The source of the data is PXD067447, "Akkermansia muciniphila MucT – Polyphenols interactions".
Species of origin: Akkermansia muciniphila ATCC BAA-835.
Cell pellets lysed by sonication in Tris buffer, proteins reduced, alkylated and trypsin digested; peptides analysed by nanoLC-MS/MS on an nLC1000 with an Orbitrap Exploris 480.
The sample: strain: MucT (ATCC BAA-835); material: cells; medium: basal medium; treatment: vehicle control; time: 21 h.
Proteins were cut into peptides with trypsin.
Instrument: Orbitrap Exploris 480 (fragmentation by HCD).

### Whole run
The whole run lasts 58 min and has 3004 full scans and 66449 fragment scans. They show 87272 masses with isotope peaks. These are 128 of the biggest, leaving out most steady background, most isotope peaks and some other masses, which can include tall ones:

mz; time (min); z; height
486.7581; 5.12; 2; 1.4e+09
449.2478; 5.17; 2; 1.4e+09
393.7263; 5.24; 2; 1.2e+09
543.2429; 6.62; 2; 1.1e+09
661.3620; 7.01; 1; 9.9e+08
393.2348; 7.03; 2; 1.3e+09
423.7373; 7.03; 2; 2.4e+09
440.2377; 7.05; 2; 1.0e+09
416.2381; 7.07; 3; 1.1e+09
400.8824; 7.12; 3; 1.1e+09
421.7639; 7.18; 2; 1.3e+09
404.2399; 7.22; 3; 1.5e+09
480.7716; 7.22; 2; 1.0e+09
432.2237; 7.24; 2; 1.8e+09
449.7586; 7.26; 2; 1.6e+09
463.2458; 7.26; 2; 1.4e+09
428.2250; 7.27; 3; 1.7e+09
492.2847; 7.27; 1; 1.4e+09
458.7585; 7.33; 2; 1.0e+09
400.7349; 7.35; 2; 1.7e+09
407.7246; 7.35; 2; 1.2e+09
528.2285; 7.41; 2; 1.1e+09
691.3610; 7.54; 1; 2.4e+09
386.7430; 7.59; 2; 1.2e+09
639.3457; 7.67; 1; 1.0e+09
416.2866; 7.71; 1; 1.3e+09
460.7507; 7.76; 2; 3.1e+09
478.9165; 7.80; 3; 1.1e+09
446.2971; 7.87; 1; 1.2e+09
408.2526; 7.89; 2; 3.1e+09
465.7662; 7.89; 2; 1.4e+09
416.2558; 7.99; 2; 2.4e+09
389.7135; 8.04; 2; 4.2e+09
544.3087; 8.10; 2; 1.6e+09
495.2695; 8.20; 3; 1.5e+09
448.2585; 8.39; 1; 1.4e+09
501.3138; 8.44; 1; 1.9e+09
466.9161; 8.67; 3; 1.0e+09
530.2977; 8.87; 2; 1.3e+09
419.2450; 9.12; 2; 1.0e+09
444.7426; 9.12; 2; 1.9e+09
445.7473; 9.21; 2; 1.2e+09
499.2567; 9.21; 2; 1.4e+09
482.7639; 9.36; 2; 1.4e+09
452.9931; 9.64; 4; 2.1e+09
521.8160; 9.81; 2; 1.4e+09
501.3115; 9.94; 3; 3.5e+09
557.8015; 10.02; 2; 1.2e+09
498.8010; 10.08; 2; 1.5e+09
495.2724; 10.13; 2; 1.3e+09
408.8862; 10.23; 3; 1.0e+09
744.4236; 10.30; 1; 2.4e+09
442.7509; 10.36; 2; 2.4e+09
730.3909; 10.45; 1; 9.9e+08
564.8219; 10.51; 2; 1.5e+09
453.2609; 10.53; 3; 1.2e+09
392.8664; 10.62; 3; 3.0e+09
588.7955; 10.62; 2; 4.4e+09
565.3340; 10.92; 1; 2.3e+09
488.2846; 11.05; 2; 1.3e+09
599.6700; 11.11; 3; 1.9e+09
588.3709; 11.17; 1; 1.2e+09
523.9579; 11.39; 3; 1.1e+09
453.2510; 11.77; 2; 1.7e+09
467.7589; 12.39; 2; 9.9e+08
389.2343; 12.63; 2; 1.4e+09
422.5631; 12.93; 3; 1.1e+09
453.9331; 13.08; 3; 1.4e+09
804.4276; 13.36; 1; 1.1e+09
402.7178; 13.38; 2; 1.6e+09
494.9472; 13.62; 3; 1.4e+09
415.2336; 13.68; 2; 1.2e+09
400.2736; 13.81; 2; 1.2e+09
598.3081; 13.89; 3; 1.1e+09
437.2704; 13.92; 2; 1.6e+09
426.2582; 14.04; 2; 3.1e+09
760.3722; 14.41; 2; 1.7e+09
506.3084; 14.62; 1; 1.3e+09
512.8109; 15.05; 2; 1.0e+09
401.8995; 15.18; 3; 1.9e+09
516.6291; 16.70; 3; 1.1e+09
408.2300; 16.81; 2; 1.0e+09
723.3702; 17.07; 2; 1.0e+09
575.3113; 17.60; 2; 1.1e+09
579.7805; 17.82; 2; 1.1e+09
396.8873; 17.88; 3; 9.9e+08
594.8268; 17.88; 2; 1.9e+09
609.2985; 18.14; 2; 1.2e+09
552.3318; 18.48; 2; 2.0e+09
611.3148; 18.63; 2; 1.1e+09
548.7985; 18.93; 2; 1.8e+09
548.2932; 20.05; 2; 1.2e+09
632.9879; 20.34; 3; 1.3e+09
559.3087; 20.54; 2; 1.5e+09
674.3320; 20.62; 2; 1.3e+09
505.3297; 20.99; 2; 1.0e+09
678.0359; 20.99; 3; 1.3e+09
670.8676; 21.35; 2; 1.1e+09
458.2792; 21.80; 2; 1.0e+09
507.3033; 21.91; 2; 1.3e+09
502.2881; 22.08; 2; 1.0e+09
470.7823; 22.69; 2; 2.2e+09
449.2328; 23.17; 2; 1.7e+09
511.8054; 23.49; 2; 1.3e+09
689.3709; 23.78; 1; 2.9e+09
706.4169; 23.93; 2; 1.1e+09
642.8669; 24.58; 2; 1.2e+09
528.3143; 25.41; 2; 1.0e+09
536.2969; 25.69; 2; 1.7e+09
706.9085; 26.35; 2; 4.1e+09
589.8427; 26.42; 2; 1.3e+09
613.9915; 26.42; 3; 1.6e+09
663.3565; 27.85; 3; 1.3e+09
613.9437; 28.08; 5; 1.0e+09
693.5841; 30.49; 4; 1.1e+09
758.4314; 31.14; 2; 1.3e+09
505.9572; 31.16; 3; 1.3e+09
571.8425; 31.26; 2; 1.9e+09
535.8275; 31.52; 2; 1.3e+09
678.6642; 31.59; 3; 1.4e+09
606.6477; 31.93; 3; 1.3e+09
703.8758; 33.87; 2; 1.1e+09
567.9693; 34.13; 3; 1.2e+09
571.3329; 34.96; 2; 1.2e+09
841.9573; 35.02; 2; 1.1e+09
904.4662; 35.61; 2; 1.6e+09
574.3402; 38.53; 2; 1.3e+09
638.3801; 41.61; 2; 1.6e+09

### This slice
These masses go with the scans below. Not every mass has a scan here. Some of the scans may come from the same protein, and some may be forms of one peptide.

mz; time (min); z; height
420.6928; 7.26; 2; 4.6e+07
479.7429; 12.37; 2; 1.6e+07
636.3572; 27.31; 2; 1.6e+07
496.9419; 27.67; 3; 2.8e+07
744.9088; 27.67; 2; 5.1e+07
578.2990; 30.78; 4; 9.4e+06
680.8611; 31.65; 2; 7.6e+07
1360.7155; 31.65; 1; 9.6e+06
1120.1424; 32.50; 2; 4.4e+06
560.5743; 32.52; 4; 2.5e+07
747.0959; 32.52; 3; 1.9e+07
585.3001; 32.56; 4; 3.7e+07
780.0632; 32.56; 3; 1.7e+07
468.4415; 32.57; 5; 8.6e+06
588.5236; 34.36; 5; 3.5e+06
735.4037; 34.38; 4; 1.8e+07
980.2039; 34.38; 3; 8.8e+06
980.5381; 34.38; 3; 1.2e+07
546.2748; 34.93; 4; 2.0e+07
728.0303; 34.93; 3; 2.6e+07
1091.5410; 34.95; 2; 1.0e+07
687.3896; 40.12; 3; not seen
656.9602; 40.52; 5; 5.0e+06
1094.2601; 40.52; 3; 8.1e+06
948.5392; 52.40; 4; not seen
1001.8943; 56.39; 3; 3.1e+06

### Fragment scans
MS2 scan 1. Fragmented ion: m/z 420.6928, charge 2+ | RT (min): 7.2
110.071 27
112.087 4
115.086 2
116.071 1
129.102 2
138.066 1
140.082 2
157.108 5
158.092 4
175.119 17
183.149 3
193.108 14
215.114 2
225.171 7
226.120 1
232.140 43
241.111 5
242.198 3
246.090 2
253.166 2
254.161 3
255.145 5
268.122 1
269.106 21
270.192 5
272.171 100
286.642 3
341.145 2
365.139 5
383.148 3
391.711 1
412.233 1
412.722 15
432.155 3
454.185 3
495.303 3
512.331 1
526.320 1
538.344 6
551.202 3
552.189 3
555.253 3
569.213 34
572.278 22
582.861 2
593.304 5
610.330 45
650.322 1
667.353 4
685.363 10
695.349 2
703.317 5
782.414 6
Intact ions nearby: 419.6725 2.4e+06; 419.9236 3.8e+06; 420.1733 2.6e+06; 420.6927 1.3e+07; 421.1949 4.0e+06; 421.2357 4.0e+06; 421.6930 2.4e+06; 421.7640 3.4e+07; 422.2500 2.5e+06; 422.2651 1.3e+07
Proposed peptides:
1. HMNADPR, probability 0.99
Peak assignments: 175.119 = y1; 272.171 = y2; 572.278 = y5; 286.642 = y5++; 703.317 = y6; 269.106 = b2; 383.148 = b3; 454.185 = b4; 569.213 = b5; 157.108 = y1-H2O; 158.092 = y1-NH3; 254.161 = y2-H2O; 255.145 = y2-NH3; 555.253 = y5-NH3; 365.139 = b3-H2O; 551.202 = b5-H2O; 552.189 = b5-NH3; 241.111 = a2; 246.090 = int(MN); 432.155 = int(MNAD); 110.071 = imm. H; 112.087 = imm. R-NH3
Further peaks fit a co-eluting peptide: RIPQDGR, 2+, precursor 421.24. Ions: 232.140 = y2; 270.192 = b2; 495.303 = b4; 610.330 = b5; 667.353 = b6; 685.363 = y6

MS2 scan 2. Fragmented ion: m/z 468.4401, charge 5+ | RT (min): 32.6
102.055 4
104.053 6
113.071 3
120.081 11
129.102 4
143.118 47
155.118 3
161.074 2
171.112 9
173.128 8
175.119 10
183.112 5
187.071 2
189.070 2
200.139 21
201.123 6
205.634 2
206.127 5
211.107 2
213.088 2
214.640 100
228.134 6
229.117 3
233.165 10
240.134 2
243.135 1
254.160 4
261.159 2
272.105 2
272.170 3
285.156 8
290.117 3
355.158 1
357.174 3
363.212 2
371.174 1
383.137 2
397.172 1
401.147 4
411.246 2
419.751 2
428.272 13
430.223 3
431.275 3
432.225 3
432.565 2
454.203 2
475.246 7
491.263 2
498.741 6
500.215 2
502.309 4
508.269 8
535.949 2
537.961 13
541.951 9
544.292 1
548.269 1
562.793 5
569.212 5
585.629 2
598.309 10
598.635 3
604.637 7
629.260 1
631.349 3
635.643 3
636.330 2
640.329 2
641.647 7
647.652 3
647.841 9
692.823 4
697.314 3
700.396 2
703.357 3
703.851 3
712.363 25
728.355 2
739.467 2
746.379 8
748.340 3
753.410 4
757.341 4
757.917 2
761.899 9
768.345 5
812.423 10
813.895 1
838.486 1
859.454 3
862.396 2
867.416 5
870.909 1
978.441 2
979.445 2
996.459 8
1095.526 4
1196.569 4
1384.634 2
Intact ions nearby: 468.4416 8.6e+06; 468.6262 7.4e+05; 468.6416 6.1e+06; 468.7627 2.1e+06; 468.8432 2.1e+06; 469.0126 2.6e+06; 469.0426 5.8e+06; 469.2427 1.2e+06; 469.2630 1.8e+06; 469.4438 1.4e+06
Proposed peptides:
1. GINLEGMTVEVAKHMNADPRR, probability 0.99
Peak assignments: 175.119 = y1; 428.272 = y3; 214.640 = y3++; 498.741 = y8++; 562.793 = y9++; 598.309 = y10++; 647.841 = y11++; 712.363 = y12++; 475.246 = y12+++; 761.899 = y13++; 508.269 = y13+++; 812.423 = y14++; 541.951 = y14+++; 585.629 = y15+++; 604.637 = y16+++; 647.652 = y17+++; 171.112 = b2; 285.156 = b3; 411.246 = y3-NH3; 206.127 = y3-NH3++; 979.445 = y8-NH3; 703.357 = y12-H2O++; 703.851 = y12-NH3++; 143.118 = a2; 161.074 = int(GM-CO); 173.128 = int(TV-CO); 183.112 = int(TV-H2O); 187.071 = int(EG); 189.070 = int(GM); 200.139 = int(AK); 201.123 = int(TV); 211.107 = int(VE-H2O); 213.088 = int(DP); 228.134 = int(IN); 229.117 = int(VE); 243.135 = int(LE); 254.160 = int(PR); 272.105 = int(GMT-H2O); 290.117 = int(GMT); 357.174 = int(NLE); 102.055 = imm. E; 104.053 = imm. M

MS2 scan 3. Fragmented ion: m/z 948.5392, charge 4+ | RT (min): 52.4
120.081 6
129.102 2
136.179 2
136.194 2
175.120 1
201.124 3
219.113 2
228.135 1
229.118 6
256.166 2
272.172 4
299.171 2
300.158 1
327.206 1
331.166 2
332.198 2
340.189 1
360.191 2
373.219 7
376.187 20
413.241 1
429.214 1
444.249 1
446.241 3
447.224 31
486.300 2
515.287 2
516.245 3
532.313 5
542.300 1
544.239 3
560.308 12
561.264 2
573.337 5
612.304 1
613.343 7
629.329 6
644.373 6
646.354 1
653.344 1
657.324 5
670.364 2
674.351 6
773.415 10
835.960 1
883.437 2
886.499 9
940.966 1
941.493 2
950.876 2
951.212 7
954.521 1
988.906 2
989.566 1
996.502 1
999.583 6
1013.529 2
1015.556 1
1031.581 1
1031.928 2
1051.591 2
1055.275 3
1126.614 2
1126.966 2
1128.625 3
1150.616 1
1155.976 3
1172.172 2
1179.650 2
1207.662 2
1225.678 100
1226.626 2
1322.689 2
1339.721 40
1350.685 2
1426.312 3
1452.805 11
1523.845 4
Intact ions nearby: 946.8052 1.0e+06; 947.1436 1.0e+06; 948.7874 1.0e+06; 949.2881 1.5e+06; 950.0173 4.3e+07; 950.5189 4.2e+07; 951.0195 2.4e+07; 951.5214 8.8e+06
Proposed peptides:
1. AALASSQAQIPAIQVQIANLENAVSVLAGRAPGHIRR, probability 0.60
Peak assignments: 175.120 = y1; 1015.556 = y19++; 950.876 = y27+++; 1126.614 = y32+++; 256.166 = b3; 327.206 = b4; 629.329 = b7; 941.493 = b10; 612.304 = b7-NH3

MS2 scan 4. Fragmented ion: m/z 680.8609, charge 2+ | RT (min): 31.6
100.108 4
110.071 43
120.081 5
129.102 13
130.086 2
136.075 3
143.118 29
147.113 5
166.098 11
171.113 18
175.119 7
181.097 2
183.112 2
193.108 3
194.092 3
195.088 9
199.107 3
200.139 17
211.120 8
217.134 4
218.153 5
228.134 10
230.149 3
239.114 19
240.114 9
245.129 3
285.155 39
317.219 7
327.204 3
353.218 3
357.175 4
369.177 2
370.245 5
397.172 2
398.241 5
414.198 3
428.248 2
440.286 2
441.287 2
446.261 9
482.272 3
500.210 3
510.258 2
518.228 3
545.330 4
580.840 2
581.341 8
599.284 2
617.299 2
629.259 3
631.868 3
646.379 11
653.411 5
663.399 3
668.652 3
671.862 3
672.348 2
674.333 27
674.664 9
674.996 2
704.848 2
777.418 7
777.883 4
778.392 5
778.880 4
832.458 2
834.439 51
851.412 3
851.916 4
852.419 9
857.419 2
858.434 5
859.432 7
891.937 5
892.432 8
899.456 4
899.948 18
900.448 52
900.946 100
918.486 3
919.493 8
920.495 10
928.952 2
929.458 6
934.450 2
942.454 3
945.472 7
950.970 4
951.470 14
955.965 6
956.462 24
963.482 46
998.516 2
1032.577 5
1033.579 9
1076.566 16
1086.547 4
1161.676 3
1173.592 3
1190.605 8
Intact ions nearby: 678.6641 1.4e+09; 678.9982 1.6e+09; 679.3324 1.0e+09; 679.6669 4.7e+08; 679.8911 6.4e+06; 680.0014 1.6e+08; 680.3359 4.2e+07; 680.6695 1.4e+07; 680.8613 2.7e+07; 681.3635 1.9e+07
Proposed peptides:
1. GINLEGMTVEVAK, probability 0.99
Peak assignments: 147.113 = y1; 218.153 = y2; 317.219 = y3; 446.261 = y4; 545.330 = y5; 646.379 = y6; 777.418 = y7; 834.439 = y8; 963.482 = y9; 1076.566 = y10; 1190.605 = y11; 171.113 = b2; 285.155 = b3; 398.241 = b4; 129.102 = y1-H2O; 130.086 = y1-NH3; 200.139 = y2-H2O; 428.248 = y4-H2O; 945.472 = y9-H2O; 1173.592 = y11-NH3; 510.258 = b5-NH3; 143.118 = a2; 370.245 = a4; 671.862 = parent-H2O++; 672.348 = parent-NH3++; 357.175 = int(NLE); 414.198 = int(NLEG)

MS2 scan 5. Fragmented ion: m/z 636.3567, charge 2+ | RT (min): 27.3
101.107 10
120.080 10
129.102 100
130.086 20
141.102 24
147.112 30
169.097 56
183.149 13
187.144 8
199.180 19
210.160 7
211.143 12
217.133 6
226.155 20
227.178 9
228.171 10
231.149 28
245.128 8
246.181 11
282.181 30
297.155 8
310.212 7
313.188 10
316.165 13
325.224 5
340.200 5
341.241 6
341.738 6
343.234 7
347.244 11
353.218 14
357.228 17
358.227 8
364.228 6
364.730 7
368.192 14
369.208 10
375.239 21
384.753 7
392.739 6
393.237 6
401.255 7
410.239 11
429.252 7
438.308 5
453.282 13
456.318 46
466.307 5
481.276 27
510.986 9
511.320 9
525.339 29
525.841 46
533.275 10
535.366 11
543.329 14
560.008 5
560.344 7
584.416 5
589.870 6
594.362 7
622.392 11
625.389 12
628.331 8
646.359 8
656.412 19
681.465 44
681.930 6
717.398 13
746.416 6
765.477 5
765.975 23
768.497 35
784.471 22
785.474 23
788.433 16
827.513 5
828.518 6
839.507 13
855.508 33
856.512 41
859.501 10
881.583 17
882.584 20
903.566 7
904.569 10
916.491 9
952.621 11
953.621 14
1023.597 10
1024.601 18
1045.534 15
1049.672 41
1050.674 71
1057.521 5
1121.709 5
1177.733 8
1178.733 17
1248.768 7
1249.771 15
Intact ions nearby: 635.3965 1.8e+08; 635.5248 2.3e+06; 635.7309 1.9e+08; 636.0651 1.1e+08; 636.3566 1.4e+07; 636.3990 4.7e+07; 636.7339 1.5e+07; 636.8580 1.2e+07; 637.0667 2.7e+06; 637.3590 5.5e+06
Proposed peptides:
1. LLEQAALSCPVK, probability 0.90
Peak assignments: 147.112 = y1; 246.181 = y2; 343.234 = y3; 533.275 = y5; 646.359 = y6; 717.398 = y7; 788.433 = y8; 916.491 = y9; 1045.534 = y10; 227.178 = b2; 129.102 = y1-H2O; 130.086 = y1-NH3; 325.224 = y3-H2O; 199.180 = a2; 101.107 = imm. K
Further peaks fit a co-eluting peptide: KVFPAIAGAPALSPKPLVK, 3+, precursor 635.40. Ions: 228.171 = b2; 375.239 = b3; 456.318 = y4; 543.329 = b5; 584.416 = y5; 656.412 = b6; 681.465 = y6; 768.497 = y7; 784.471 = b8; 855.508 = b9; 881.583 = y8; 952.621 = y9; 1023.597 = b11; 1049.672 = y10; 1177.733 = y12; 1248.768 = y13

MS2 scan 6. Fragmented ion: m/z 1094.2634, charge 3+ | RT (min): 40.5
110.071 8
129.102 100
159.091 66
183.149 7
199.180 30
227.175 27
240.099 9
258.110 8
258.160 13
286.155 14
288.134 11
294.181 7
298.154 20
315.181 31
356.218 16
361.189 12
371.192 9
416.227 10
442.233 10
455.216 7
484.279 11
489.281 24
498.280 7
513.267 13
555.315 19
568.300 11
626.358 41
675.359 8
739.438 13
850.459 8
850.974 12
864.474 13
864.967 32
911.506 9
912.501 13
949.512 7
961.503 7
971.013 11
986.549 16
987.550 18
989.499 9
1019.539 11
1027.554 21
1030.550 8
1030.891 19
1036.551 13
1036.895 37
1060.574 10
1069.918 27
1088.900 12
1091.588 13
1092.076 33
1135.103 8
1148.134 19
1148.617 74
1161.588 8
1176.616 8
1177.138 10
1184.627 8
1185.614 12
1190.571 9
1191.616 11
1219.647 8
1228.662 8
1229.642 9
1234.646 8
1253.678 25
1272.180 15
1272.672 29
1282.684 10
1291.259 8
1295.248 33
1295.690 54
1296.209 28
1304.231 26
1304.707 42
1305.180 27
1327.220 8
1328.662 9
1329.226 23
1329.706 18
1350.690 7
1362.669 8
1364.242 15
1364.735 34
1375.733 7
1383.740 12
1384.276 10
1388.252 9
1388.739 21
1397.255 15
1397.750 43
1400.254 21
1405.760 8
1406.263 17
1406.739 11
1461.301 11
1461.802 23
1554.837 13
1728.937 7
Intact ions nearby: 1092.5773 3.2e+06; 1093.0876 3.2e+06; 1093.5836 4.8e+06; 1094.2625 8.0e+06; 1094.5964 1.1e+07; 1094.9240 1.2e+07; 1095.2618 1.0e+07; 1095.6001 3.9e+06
Proposed peptides:
1. LLEQAALSCPVKHSLHPDIEIPITWKWVG, probability 0.90
Peak assignments: 361.189 = y3; 489.281 = y4; 675.359 = y5; 986.549 = y8; 1228.662 = y10; 227.175 = b2; 356.218 = b3; 484.279 = b4; 555.315 = b5; 626.358 = b6; 739.438 = b7; 1253.678 = b12; 864.474 = b16++; 1091.588 = b20++; 1148.134 = b21++; 1219.647 = y21-NH3++; 961.503 = b18-H2O++; 1388.252 = b25-NH3++; 199.180 = a2; 371.192 = int(LEQ); 416.227 = int(TWK); 442.233 = int(LEQA); 455.216 = int(PDIE); 568.300 = int(PDIEI); 110.071 = imm. H; 159.091 = imm. W; 987.550 = y8 M+1

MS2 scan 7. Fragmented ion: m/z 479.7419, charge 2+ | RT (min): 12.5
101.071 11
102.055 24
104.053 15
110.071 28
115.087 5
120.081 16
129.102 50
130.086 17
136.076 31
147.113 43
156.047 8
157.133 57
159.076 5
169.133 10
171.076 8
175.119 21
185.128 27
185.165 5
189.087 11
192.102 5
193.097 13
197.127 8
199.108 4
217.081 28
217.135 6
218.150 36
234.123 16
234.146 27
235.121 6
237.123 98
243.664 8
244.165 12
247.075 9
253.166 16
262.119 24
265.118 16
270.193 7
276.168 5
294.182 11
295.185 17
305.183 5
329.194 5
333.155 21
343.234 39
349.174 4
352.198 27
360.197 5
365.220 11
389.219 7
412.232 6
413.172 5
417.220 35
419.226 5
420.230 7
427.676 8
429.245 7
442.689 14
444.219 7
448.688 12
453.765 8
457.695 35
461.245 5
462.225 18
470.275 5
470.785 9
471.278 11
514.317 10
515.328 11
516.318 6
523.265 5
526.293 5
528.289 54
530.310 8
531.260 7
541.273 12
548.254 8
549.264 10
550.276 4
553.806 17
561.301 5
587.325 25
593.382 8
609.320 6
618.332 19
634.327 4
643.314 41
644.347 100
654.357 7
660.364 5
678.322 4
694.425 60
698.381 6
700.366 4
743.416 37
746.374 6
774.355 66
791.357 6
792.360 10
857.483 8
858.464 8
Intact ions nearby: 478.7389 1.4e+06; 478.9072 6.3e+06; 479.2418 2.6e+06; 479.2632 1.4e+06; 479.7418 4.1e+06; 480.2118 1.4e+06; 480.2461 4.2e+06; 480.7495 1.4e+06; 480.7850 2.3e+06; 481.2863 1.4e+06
Proposed peptides:
1. AIMDGPARQ, probability 0.90
Peak assignments: 528.289 = y5; 643.314 = y6; 774.355 = y7; 444.219 = y8++; 185.128 = b2; 157.133 = a2; 101.071 = imm. Q; 104.053 = imm. M

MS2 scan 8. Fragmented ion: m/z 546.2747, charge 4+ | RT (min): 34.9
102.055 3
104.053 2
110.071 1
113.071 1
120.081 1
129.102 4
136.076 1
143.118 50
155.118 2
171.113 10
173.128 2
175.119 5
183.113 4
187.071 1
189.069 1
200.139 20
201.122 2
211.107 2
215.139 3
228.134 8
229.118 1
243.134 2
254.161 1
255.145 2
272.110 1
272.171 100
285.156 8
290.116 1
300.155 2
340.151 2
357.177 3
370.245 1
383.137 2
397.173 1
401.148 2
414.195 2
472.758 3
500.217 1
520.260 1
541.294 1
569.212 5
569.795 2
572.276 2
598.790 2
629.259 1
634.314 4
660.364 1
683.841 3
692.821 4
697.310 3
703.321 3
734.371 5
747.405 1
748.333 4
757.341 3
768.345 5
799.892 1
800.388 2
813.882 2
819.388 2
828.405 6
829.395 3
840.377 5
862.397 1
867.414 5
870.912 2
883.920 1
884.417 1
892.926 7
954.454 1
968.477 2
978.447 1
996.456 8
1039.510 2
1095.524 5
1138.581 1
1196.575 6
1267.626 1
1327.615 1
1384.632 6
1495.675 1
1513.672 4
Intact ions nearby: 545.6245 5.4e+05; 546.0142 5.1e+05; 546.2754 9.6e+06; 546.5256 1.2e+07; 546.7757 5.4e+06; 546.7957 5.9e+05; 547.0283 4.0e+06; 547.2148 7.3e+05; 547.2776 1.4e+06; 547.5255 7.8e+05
Against scan 2, the neutral mass is about 156.09 Da lighter. Shared peaks include that scan's b2, b3 and y1. Moved by the same mass, divided by the ion's charge: that scan's y3 to 272.171 (y2 here), y10++ to 520.260 (y9++ here), y11++ to 569.795 (y10++ here), y12++ to 634.314 (y11++ here), y13++ to 683.841 (y12++ here).
Proposed peptides:
1. GINLEGMTVEVAKHMNADPR, probability 0.99
Peak assignments: 175.119 = y1; 272.171 = y2; 572.276 = y5; 703.321 = y6; 840.377 = y7; 968.477 = y8; 1039.510 = y9; 520.260 = y9++; 1138.581 = y10; 569.795 = y10++; 1267.626 = y11; 634.314 = y11++; 683.841 = y12++; 734.371 = y13++; 799.892 = y14++; 828.405 = y15++; 892.926 = y16++; 171.113 = b2; 285.156 = b3; 254.161 = y2-H2O; 255.145 = y2-NH3; 819.388 = y15-H2O++; 883.920 = y16-H2O++; 884.417 = y16-NH3++; 143.118 = a2; 173.128 = int(TV-CO); 183.113 = int(TV-H2O); 187.071 = int(EG); 189.069 = int(GM); 200.139 = int(AK); 201.122 = int(TV); 211.107 = int(VE-H2O); 215.139 = int(LE-CO); 228.134 = int(IN); 229.118 = int(VE); 243.134 = int(LE); 290.116 = int(GMT); 300.155 = int(LEG); 357.177 = int(NLE); 414.195 = int(NLEG); 102.055 = imm. E; 104.053 = imm. M; 110.071 = imm. H; 800.388 = y14++ M+1

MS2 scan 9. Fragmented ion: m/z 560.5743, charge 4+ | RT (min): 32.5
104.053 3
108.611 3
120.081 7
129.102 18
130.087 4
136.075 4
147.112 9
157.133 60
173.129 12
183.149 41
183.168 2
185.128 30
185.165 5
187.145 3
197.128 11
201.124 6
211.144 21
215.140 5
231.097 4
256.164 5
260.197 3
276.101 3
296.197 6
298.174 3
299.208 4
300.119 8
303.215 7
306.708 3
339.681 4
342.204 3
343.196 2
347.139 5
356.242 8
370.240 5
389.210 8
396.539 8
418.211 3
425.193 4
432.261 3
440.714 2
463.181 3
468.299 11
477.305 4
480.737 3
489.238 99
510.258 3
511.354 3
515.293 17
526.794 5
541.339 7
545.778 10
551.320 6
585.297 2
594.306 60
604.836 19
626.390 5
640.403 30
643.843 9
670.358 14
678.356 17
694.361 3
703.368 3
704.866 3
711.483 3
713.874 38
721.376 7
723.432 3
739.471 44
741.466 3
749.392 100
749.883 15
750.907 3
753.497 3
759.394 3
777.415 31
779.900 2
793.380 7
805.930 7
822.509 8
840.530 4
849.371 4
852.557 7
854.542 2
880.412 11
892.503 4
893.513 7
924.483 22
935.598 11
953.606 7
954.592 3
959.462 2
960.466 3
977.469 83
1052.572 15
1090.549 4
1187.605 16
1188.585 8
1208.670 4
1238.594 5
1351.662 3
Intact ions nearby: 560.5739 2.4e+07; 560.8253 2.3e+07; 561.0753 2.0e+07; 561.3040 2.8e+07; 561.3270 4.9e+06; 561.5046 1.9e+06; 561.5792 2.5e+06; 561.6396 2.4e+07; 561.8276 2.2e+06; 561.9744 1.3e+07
Proposed peptides:
1. IGKLEVVITVPLPSDYPDRK, probability 0.99
Peak assignments: 147.112 = y1; 303.215 = y2; 515.293 = y4; 678.356 = y5; 339.681 = y5++; 793.380 = y6; 880.412 = y7; 440.714 = y7++; 977.469 = y8; 489.238 = y8++; 1090.549 = y9; 545.778 = y9++; 1187.605 = y10; 594.306 = y10++; 396.539 = y10+++; 643.843 = y11++; 694.361 = y12++; 750.907 = y13++; 299.208 = b3; 541.339 = b5; 640.403 = b6; 739.471 = b7; 370.240 = b7++; 852.557 = b8; 953.606 = b9; 477.305 = b9++; 129.102 = y1-H2O; 130.087 = y1-NH3; 959.462 = y8-H2O; 585.297 = y10-H2O++; 935.598 = b9-H2O; 468.299 = b9-H2O++; 173.129 = int(TV-CO); 183.149 = int(PL-CO); 187.145 = int(IT-CO); 197.128 = int(VP); 201.124 = int(TV); 211.144 = int(PL); 215.140 = int(IT); 298.174 = int(TVP); 300.119 = int(PSD); 342.204 = int(LEV); 463.181 = int(PSDY); 510.258 = int(PLPSD); 136.075 = imm. Y
Further peaks fit a co-eluting peptide: ALASMGVKFPEGSFIK, 3+, precursor 561.31. Ions: 185.128 = b2; 256.164 = b3; 260.197 = y2; 343.196 = b4; 551.320 = y5; 777.415 = y7; 924.483 = y8; 1052.572 = y9; 1208.670 = y11

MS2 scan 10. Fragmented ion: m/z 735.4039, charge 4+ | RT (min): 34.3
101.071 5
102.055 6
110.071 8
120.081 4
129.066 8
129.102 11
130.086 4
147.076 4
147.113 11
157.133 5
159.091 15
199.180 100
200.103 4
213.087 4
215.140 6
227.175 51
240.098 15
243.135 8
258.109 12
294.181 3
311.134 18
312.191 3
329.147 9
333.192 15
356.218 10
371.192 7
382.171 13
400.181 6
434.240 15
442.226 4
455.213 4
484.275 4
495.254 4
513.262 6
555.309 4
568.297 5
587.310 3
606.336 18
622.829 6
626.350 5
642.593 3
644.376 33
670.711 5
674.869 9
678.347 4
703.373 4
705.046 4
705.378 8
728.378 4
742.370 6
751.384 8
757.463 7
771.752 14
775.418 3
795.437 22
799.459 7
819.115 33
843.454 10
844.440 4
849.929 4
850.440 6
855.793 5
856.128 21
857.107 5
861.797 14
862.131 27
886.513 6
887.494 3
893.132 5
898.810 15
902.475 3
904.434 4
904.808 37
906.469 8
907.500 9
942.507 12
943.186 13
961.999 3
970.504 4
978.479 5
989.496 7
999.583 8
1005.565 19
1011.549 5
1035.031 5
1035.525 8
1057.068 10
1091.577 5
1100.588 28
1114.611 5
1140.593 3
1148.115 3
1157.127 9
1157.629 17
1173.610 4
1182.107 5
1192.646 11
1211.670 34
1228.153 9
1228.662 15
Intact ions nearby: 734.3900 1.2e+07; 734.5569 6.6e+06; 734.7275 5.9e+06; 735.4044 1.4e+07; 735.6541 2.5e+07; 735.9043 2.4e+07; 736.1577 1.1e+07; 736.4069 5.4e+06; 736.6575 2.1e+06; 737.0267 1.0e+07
Against scan 6, this peptide measures about 342.18 Da lighter. Shared peaks include that scan's b2, b3, b4, b5, b6, b20++ and b21++. Moved by the same mass: that scan's y8 to 644.376 (y5 here).
Proposed peptides:
1. LLEQAALSCPVKHSLHPDIEIPITWK, probability 0.99
Peak assignments: 147.113 = y1; 333.192 = y2; 434.240 = y3; 644.376 = y5; 757.463 = y6; 886.513 = y7; 999.583 = y8; 1114.611 = y9; 1211.670 = y10; 606.336 = y10++; 674.869 = y11++; 843.454 = y14++; 907.500 = y15++; 1005.565 = y17++; 670.711 = y17+++; 1057.068 = y18++; 705.046 = y18+++; 1100.588 = y19++; 1157.127 = y20++; 771.752 = y20+++; 1192.646 = y21++; 795.437 = y21+++; 1228.153 = y22++; 819.115 = y22+++; 861.797 = y23+++; 904.808 = y24+++; 942.507 = y25+++; 227.175 = b2; 356.218 = b3; 484.275 = b4; 555.309 = b5; 626.350 = b6; 970.504 = b18++; 1091.577 = b20++; 1148.115 = b21++; 129.102 = y1-H2O; 130.086 = y1-NH3; 961.999 = b18-NH3++; 199.180 = a2; 200.103 = int(QA); 213.087 = int(PD); 215.140 = int(IT); 240.098 = int(EQ-H2O); 243.135 = int(LE); 258.109 = int(EQ); 294.181 = int(PIT-H2O); 311.134 = int(EQA-H2O); 312.191 = int(PIT); 329.147 = int(EQA); 371.192 = int(LEQ); 400.181 = int(EQAA); 455.213 = int(PDIE); 568.297 = int(PDIEI); 101.071 = imm. Q; 102.055 = imm. E; 110.071 = imm. H; 159.091 = imm. W; 705.378 = y18+++ M+1; 862.131 = y23+++ M+1; 1157.629 = y20++ M+1; 1228.662 = y22++ M+1

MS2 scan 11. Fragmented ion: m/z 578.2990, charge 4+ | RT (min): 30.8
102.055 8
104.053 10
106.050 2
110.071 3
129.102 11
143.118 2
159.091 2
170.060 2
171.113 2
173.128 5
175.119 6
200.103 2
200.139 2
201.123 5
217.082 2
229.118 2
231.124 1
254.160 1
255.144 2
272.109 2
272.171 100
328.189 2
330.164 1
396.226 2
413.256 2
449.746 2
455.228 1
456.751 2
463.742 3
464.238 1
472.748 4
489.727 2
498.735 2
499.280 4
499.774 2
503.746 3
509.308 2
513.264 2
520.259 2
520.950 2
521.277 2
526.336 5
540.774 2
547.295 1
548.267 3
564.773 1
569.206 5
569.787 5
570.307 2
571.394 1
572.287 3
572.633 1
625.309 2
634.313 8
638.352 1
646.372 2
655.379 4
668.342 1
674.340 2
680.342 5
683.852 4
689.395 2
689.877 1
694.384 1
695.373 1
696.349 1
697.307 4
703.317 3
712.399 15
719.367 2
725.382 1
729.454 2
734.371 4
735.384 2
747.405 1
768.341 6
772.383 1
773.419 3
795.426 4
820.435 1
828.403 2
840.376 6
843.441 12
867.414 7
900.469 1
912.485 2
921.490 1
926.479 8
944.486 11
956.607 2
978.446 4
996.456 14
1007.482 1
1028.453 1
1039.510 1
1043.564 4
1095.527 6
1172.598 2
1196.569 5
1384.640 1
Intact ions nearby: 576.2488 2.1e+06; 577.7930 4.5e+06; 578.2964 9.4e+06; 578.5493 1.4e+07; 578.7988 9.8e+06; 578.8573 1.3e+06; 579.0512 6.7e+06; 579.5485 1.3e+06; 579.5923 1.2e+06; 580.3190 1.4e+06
Compared with scan 8, the neutral mass is about 128.10 Da heavier. The peaks in common include scan 8's y7, y9, y9++, y10++, y11++, y12++, y13++ and y15++. Shifted by that mass: that scan's b3 to 413.256 (b4 here).
Proposed peptides:
1. KGINLEGMTVEVAKHMNADPR, probability 0.99
Peak assignments: 175.119 = y1; 272.171 = y2; 703.317 = y6; 840.376 = y7; 1039.510 = y9; 520.259 = y9++; 569.787 = y10++; 634.313 = y11++; 683.852 = y12++; 734.371 = y13++; 828.403 = y15++; 503.746 = y18++++; 413.256 = b4; 526.336 = b5; 655.379 = b6; 328.189 = b6++; 712.399 = b7; 843.441 = b8; 944.486 = b9; 472.748 = b9++; 1043.564 = b10; 1172.598 = b11; 680.342 = b19+++; 254.160 = y2-H2O; 255.144 = y2-NH3; 625.309 = y11-H2O++; 396.226 = b4-NH3; 509.308 = b5-NH3; 638.352 = b6-NH3; 694.384 = b7-H2O; 695.373 = b7-NH3; 926.479 = b9-H2O; 463.742 = b9-H2O++; 464.238 = b9-NH3++; 795.426 = b15-H2O++; 143.118 = int(GI-CO); 171.113 = int(GI); 173.128 = int(TV-CO); 200.139 = int(AK); 201.123 = int(TV); 229.118 = int(VE); 330.164 = int(TVE); 102.055 = imm. E; 104.053 = imm. M; 110.071 = imm. H

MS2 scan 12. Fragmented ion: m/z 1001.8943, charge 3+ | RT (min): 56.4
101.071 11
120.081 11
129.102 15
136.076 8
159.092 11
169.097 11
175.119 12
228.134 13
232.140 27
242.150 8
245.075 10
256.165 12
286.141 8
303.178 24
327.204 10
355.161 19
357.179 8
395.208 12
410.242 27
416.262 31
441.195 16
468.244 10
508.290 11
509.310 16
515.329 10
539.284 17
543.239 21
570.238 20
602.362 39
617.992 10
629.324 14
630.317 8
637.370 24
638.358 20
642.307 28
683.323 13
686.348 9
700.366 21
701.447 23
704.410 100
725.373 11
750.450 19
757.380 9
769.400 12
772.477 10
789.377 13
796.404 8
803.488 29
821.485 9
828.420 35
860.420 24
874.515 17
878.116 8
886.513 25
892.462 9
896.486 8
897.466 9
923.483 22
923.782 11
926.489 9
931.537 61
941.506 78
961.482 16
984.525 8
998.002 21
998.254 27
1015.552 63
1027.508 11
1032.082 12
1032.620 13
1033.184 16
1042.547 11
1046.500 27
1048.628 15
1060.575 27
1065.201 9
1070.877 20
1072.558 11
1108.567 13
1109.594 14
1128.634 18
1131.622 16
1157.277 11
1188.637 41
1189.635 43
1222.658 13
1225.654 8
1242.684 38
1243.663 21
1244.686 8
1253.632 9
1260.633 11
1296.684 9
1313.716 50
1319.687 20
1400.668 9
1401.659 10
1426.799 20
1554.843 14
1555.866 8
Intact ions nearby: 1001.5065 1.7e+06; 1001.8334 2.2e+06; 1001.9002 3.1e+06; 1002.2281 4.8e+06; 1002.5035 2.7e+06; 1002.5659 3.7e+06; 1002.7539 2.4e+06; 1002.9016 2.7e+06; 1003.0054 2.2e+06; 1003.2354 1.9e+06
Proposed peptides:
1. AALASSQAQIPAIQVQIANLENAVSVLAGR, probability 0.99
Peak assignments: 175.119 = y1; 232.140 = y2; 303.178 = y3; 416.262 = y4; 515.329 = y5; 602.362 = y6; 886.513 = y9; 1015.552 = y10; 1128.634 = y11; 1242.684 = y12; 1313.716 = y13; 1426.799 = y14; 1032.082 = y20++; 256.165 = b3; 327.204 = b4; 629.324 = b7; 700.366 = b8; 828.420 = b9; 941.506 = b10; 1109.594 = b12; 1225.654 = y12-NH3; 1296.684 = y13-NH3; 242.150 = int(LAG); 410.242 = int(AQIP); 509.310 = int(PAIQV); 637.370 = int(PAIQVQ); 101.071 = imm. Q
Further peaks fit a co-eluting peptide: DLGADAVFAWPGAEIAVMGAEGAVPVLYGR, 3+, precursor 1001.51. Ions: 286.141 = b3; 357.179 = b4; 508.290 = y4; 543.239 = b6; 642.307 = b7; 704.410 = y6; 789.377 = b8; 860.420 = b9; 874.515 = y8; 931.537 = y9; 1046.500 = b10; 1060.575 = y10; 1131.622 = y11; 1188.637 = y12

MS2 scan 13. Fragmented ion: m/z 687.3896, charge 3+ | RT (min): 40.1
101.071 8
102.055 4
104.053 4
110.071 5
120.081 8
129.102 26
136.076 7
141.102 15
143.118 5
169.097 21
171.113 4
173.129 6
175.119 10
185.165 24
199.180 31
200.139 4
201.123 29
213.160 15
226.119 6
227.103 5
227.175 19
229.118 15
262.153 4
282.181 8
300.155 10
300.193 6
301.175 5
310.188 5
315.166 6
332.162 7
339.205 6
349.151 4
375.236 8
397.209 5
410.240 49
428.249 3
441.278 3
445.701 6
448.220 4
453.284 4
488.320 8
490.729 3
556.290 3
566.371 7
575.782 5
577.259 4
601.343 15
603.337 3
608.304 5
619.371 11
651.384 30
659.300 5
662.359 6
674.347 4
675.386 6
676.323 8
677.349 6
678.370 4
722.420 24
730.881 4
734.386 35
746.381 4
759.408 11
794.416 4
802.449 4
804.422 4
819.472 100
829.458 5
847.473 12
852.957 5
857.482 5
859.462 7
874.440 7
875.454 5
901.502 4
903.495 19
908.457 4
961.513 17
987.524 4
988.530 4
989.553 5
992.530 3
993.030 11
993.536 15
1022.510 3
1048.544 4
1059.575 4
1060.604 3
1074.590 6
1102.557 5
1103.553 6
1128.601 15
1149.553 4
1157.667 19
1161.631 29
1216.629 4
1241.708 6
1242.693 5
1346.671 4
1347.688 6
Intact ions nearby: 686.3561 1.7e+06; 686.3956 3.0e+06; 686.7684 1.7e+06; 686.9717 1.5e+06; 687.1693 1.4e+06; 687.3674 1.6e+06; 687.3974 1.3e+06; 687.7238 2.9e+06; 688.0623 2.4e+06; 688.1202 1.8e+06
Proposed peptides:
1. DIAYNVKVPAGIPAYILSR, probability 0.99
Peak assignments: 175.119 = y1; 262.153 = y2; 375.236 = y3; 488.320 = y4; 651.384 = y5; 722.420 = y6; 819.472 = y7; 410.240 = y7++; 1060.604 = y10; 1157.667 = y11; 229.118 = b2; 300.155 = b3; 577.259 = b5; 676.323 = b6; 804.422 = b7; 903.495 = b8; 1128.601 = b11; 802.449 = y7-NH3; 659.300 = b6-NH3; 556.290 = b11-NH3++; 201.123 = a2; 226.119 = int(PAG); 282.181 = int(IPA); 332.162 = int(PAY); 339.205 = int(PAGI); 349.151 = int(AYN); 448.220 = int(AYNV); 136.076 = imm. Y
Further peaks fit a co-eluting peptide: IVSLNIGSMLAGAK, 2+, precursor 687.40. Ions: 213.160 = b2; 300.193 = b3; 734.386 = y8; 847.473 = y9; 961.513 = y10; 1074.590 = y11; 1161.631 = y12

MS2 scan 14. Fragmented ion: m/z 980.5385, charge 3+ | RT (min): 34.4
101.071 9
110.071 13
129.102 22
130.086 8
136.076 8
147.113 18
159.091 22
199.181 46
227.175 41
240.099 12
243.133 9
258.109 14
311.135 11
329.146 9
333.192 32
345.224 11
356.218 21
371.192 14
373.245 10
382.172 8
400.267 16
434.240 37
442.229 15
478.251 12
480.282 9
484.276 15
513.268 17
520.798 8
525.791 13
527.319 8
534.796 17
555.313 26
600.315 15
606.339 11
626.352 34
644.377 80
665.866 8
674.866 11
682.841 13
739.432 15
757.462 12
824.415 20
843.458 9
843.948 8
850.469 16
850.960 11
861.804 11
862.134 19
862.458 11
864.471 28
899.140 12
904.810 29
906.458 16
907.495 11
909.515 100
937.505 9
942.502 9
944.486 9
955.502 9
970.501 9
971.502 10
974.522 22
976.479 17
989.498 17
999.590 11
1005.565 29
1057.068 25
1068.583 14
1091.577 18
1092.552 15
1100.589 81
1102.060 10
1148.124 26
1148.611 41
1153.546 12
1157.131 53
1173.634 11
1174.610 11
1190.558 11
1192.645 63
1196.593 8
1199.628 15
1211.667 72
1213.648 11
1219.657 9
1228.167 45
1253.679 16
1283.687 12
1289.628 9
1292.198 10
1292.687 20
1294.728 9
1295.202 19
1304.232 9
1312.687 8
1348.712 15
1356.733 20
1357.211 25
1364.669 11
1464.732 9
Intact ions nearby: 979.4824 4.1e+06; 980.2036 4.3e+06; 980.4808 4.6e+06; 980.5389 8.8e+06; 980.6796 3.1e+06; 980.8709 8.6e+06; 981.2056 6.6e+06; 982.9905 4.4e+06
Proposed peptides:
1. LLEQAALSCPVKHSLHPDIEIPITWK selected as M+1, probability 0.99
Peak assignments: 147.113 = y1; 333.192 = y2; 434.240 = y3; 644.377 = y5; 757.462 = y6; 999.590 = y8; 1211.667 = y10; 606.339 = y10++; 1348.712 = y11; 674.866 = y11++; 843.458 = y14++; 907.495 = y15++; 1005.565 = y17++; 1057.068 = y18++; 1100.589 = y19++; 1157.131 = y20++; 1192.645 = y21++; 1228.167 = y22++; 1292.198 = y23++; 1356.733 = y24++; 904.810 = y24+++; 942.502 = y25+++; 227.175 = b2; 356.218 = b3; 484.276 = b4; 555.313 = b5; 626.352 = b6; 739.432 = b7; 1253.679 = b12; 864.471 = b16++; 970.501 = b18++; 1091.577 = b20++; 1148.124 = b21++; 129.102 = y1-H2O; 130.086 = y1-NH3; 665.866 = y11-H2O++; 1148.611 = y20-NH3++; 1219.657 = y22-NH3++; 1283.687 = y23-NH3++; 1295.202 = b24-NH3++; 199.181 = a2; 527.319 = a5; 974.522 = parent-NH3+++; 240.099 = int(EQ-H2O); 243.133 = int(LE); 258.109 = int(EQ); 311.135 = int(EQA-H2O); 329.146 = int(EQA); 371.192 = int(LEQ); 442.229 = int(LEQA); 101.071 = imm. Q; 110.071 = imm. H; 159.091 = imm. W

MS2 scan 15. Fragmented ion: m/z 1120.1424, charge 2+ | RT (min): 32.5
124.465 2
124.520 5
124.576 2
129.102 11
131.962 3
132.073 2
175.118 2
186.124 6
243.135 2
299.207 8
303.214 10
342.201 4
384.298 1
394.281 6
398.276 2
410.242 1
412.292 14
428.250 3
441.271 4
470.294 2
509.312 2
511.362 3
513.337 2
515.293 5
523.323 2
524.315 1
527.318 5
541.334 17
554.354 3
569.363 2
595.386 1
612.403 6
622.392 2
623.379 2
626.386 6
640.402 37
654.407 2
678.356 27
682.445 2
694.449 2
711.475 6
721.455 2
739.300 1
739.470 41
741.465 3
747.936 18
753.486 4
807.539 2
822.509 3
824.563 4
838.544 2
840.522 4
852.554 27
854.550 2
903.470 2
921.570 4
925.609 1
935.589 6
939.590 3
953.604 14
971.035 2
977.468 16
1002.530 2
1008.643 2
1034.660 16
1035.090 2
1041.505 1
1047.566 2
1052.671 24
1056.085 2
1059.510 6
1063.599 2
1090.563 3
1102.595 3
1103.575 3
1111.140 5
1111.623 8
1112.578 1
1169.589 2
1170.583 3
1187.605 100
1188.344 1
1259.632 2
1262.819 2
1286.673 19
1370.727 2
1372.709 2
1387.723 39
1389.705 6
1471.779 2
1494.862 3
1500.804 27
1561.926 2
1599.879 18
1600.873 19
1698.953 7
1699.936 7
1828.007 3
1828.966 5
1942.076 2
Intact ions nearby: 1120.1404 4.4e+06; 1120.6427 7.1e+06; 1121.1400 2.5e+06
Same neutral mass as scan 9, in a different charge state and at about the same time. Shared peaks include that scan's b7, b8, b9, y2, y4, y5, y8 and y10.
Proposed peptides:
1. IGKLEVVITVPLPSDYPDRK, probability 0.99
Peak assignments: 303.214 = y2; 515.293 = y4; 678.356 = y5; 977.468 = y8; 1187.605 = y10; 1286.673 = y11; 1387.723 = y12; 1500.804 = y13; 1599.879 = y14; 1698.953 = y15; 971.035 = y17++; 1035.090 = y18++; 1063.599 = y19++; 299.207 = b3; 412.292 = b4; 541.334 = b5; 640.402 = b6; 739.470 = b7; 852.554 = b8; 953.604 = b9; 1052.671 = b10; 1561.926 = b15; 129.102 = y1-H2O; 1169.589 = y10-H2O; 1170.583 = y10-NH3; 394.281 = b4-H2O; 523.323 = b5-H2O; 622.392 = b6-H2O; 623.379 = b6-NH3; 721.455 = b7-H2O; 935.589 = b9-H2O; 1034.660 = b10-H2O; 384.298 = a4; 513.337 = a5; 612.403 = a6; 711.475 = a7; 824.563 = a8; 925.609 = a9; 1111.140 = parent-H2O++; 1111.623 = parent-NH3++; 186.124 = int(GK); 243.135 = int(LE); 342.201 = int(LEV); 428.250 = int(GKLE); 441.271 = int(LEVV); 470.294 = int(KLEV); 1600.873 = y14 M+1

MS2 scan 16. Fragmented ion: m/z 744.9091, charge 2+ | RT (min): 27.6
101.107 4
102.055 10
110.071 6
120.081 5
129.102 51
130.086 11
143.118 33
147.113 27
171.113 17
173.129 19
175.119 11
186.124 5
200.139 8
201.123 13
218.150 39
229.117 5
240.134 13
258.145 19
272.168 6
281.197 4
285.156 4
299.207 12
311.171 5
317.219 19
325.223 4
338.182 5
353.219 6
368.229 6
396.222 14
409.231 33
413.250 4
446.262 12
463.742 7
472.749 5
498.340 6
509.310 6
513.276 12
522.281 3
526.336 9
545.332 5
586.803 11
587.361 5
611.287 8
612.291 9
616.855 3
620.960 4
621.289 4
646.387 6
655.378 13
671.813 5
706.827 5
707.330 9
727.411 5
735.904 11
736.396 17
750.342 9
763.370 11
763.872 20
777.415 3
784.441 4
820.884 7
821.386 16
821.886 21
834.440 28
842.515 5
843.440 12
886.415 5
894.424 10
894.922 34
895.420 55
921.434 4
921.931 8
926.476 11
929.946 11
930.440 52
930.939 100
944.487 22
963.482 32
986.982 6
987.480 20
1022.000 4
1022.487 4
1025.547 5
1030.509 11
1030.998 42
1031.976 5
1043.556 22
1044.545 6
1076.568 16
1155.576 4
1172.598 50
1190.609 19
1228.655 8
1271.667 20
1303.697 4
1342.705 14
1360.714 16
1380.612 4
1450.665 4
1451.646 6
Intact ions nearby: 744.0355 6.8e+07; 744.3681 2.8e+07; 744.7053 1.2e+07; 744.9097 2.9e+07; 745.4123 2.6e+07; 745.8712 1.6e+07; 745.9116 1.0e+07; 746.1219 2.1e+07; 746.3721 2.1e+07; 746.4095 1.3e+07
Relative to scan 4, the neutral mass is about 128.10 Da heavier. Shared peaks include scan 4's y3, y4, y5, y7, y8, y9, y10 and y11. Moved by the same mass: scan 4's b2 to 299.207 (b3 here), b3 to 413.250 (b4 here), b4 to 526.336 (b5 here).
Proposed peptides:
1. KGINLEGMTVEVAK, probability 0.99
Peak assignments: 147.113 = y1; 218.150 = y2; 317.219 = y3; 446.262 = y4; 545.332 = y5; 777.415 = y7; 834.440 = y8; 963.482 = y9; 1076.568 = y10; 1190.609 = y11; 1303.697 = y12; 1360.714 = y13; 186.124 = b2; 299.207 = b3; 413.250 = b4; 526.336 = b5; 655.378 = b6; 843.440 = b8; 944.487 = b9; 472.749 = b9++; 1043.556 = b10; 522.281 = b10++; 1172.598 = b11; 586.803 = b11++; 1271.667 = b12; 1342.705 = b13; 129.102 = y1-H2O; 130.086 = y1-NH3; 200.139 = y2-H2O; 201.123 = y2-NH3; 281.197 = b3-H2O; 396.222 = b4-NH3; 509.310 = b5-NH3; 926.476 = b9-H2O; 463.742 = b9-H2O++; 1025.547 = b10-H2O; 513.276 = b10-H2O++; 1155.576 = b11-NH3; 101.107 = a1; 498.340 = a5; 735.904 = parent-H2O++; 736.396 = parent-NH3++; 143.118 = int(GI-CO); 171.113 = int(GI); 229.117 = int(VE); 285.156 = int(GIN); 102.055 = imm. E

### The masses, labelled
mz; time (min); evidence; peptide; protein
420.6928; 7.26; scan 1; HMNADPR; OsmC family protein (B2UMX5)
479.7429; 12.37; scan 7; AIMDGPARQ; RND efflux system, outer membrane lipoprotein, NodT family (B2UP82)
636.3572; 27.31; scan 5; LLEQAALSCPVK; OsmC family protein (B2UMX5)
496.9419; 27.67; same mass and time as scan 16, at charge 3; KGINLEGMTVEVAK; OsmC family protein (B2UMX5)
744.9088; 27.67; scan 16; KGINLEGMTVEVAK; OsmC family protein (B2UMX5)
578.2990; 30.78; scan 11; KGINLEGMTVEVAKHMNADPR; OsmC family protein (B2UMX5)
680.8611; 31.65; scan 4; GINLEGMTVEVAK; OsmC family protein (B2UMX5)
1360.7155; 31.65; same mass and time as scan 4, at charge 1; GINLEGMTVEVAK; OsmC family protein (B2UMX5)
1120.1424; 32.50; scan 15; IGKLEVVITVPLPSDYPDRK; OsmC family protein (B2UMX5)
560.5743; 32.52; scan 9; IGKLEVVITVPLPSDYPDRK; OsmC family protein (B2UMX5)
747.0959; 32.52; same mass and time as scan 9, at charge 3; IGKLEVVITVPLPSDYPDRK; OsmC family protein (B2UMX5)
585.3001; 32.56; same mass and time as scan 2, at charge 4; GINLEGMTVEVAKHMNADPRR; OsmC family protein (B2UMX5)
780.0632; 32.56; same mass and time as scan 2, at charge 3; GINLEGMTVEVAKHMNADPRR; OsmC family protein (B2UMX5)
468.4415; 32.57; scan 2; GINLEGMTVEVAKHMNADPRR; OsmC family protein (B2UMX5)
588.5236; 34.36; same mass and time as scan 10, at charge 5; LLEQAALSCPVKHSLHPDIEIPITWK; OsmC family protein (B2UMX5)
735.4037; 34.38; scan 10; LLEQAALSCPVKHSLHPDIEIPITWK; OsmC family protein (B2UMX5)
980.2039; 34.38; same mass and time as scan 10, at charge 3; LLEQAALSCPVKHSLHPDIEIPITWK; OsmC family protein (B2UMX5)
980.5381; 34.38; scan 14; LLEQAALSCPVKHSLHPDIEIPITWK selected as M+1; OsmC family protein (B2UMX5)
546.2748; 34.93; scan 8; GINLEGMTVEVAKHMNADPR; OsmC family protein (B2UMX5)
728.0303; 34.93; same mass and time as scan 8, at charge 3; GINLEGMTVEVAKHMNADPR; OsmC family protein (B2UMX5)
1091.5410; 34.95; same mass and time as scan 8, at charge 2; GINLEGMTVEVAKHMNADPR; OsmC family protein (B2UMX5)
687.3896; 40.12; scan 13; DIAYNVKVPAGIPAYILSR; RND efflux system, outer membrane lipoprotein, NodT family (B2UP82)
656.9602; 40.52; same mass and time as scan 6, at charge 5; LLEQAALSCPVKHSLHPDIEIPITWKWVG; OsmC family protein (B2UMX5)
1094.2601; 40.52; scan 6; LLEQAALSCPVKHSLHPDIEIPITWKWVG; OsmC family protein (B2UMX5)
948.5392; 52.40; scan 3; AALASSQAQIPAIQVQIANLENAVSVLAGRAPGHIRR (uncertain); RND efflux system, outer membrane lipoprotein, NodT family (B2UP82), if the peptide is right
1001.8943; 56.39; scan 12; AALASSQAQIPAIQVQIANLENAVSVLAGR; RND efflux system, outer membrane lipoprotein, NodT family (B2UP82)

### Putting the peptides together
- Scans 1, 2, 4, 5, 6, 8, 9, 10, 11, 14, 15 and 16: 10 peptides of OsmC family protein (Amuc_0342, B2UMX5). These scans cover residues 65-135 of its 135 residues.
- Scans 7, 12 and 13: 3 peptides of RND efflux system, outer membrane lipoprotein, NodT family (Amuc_2043, B2UP82). These scans cover residues 225-254, 267-285 and 469-477 of its 477 residues. Scan 3 may belong here too.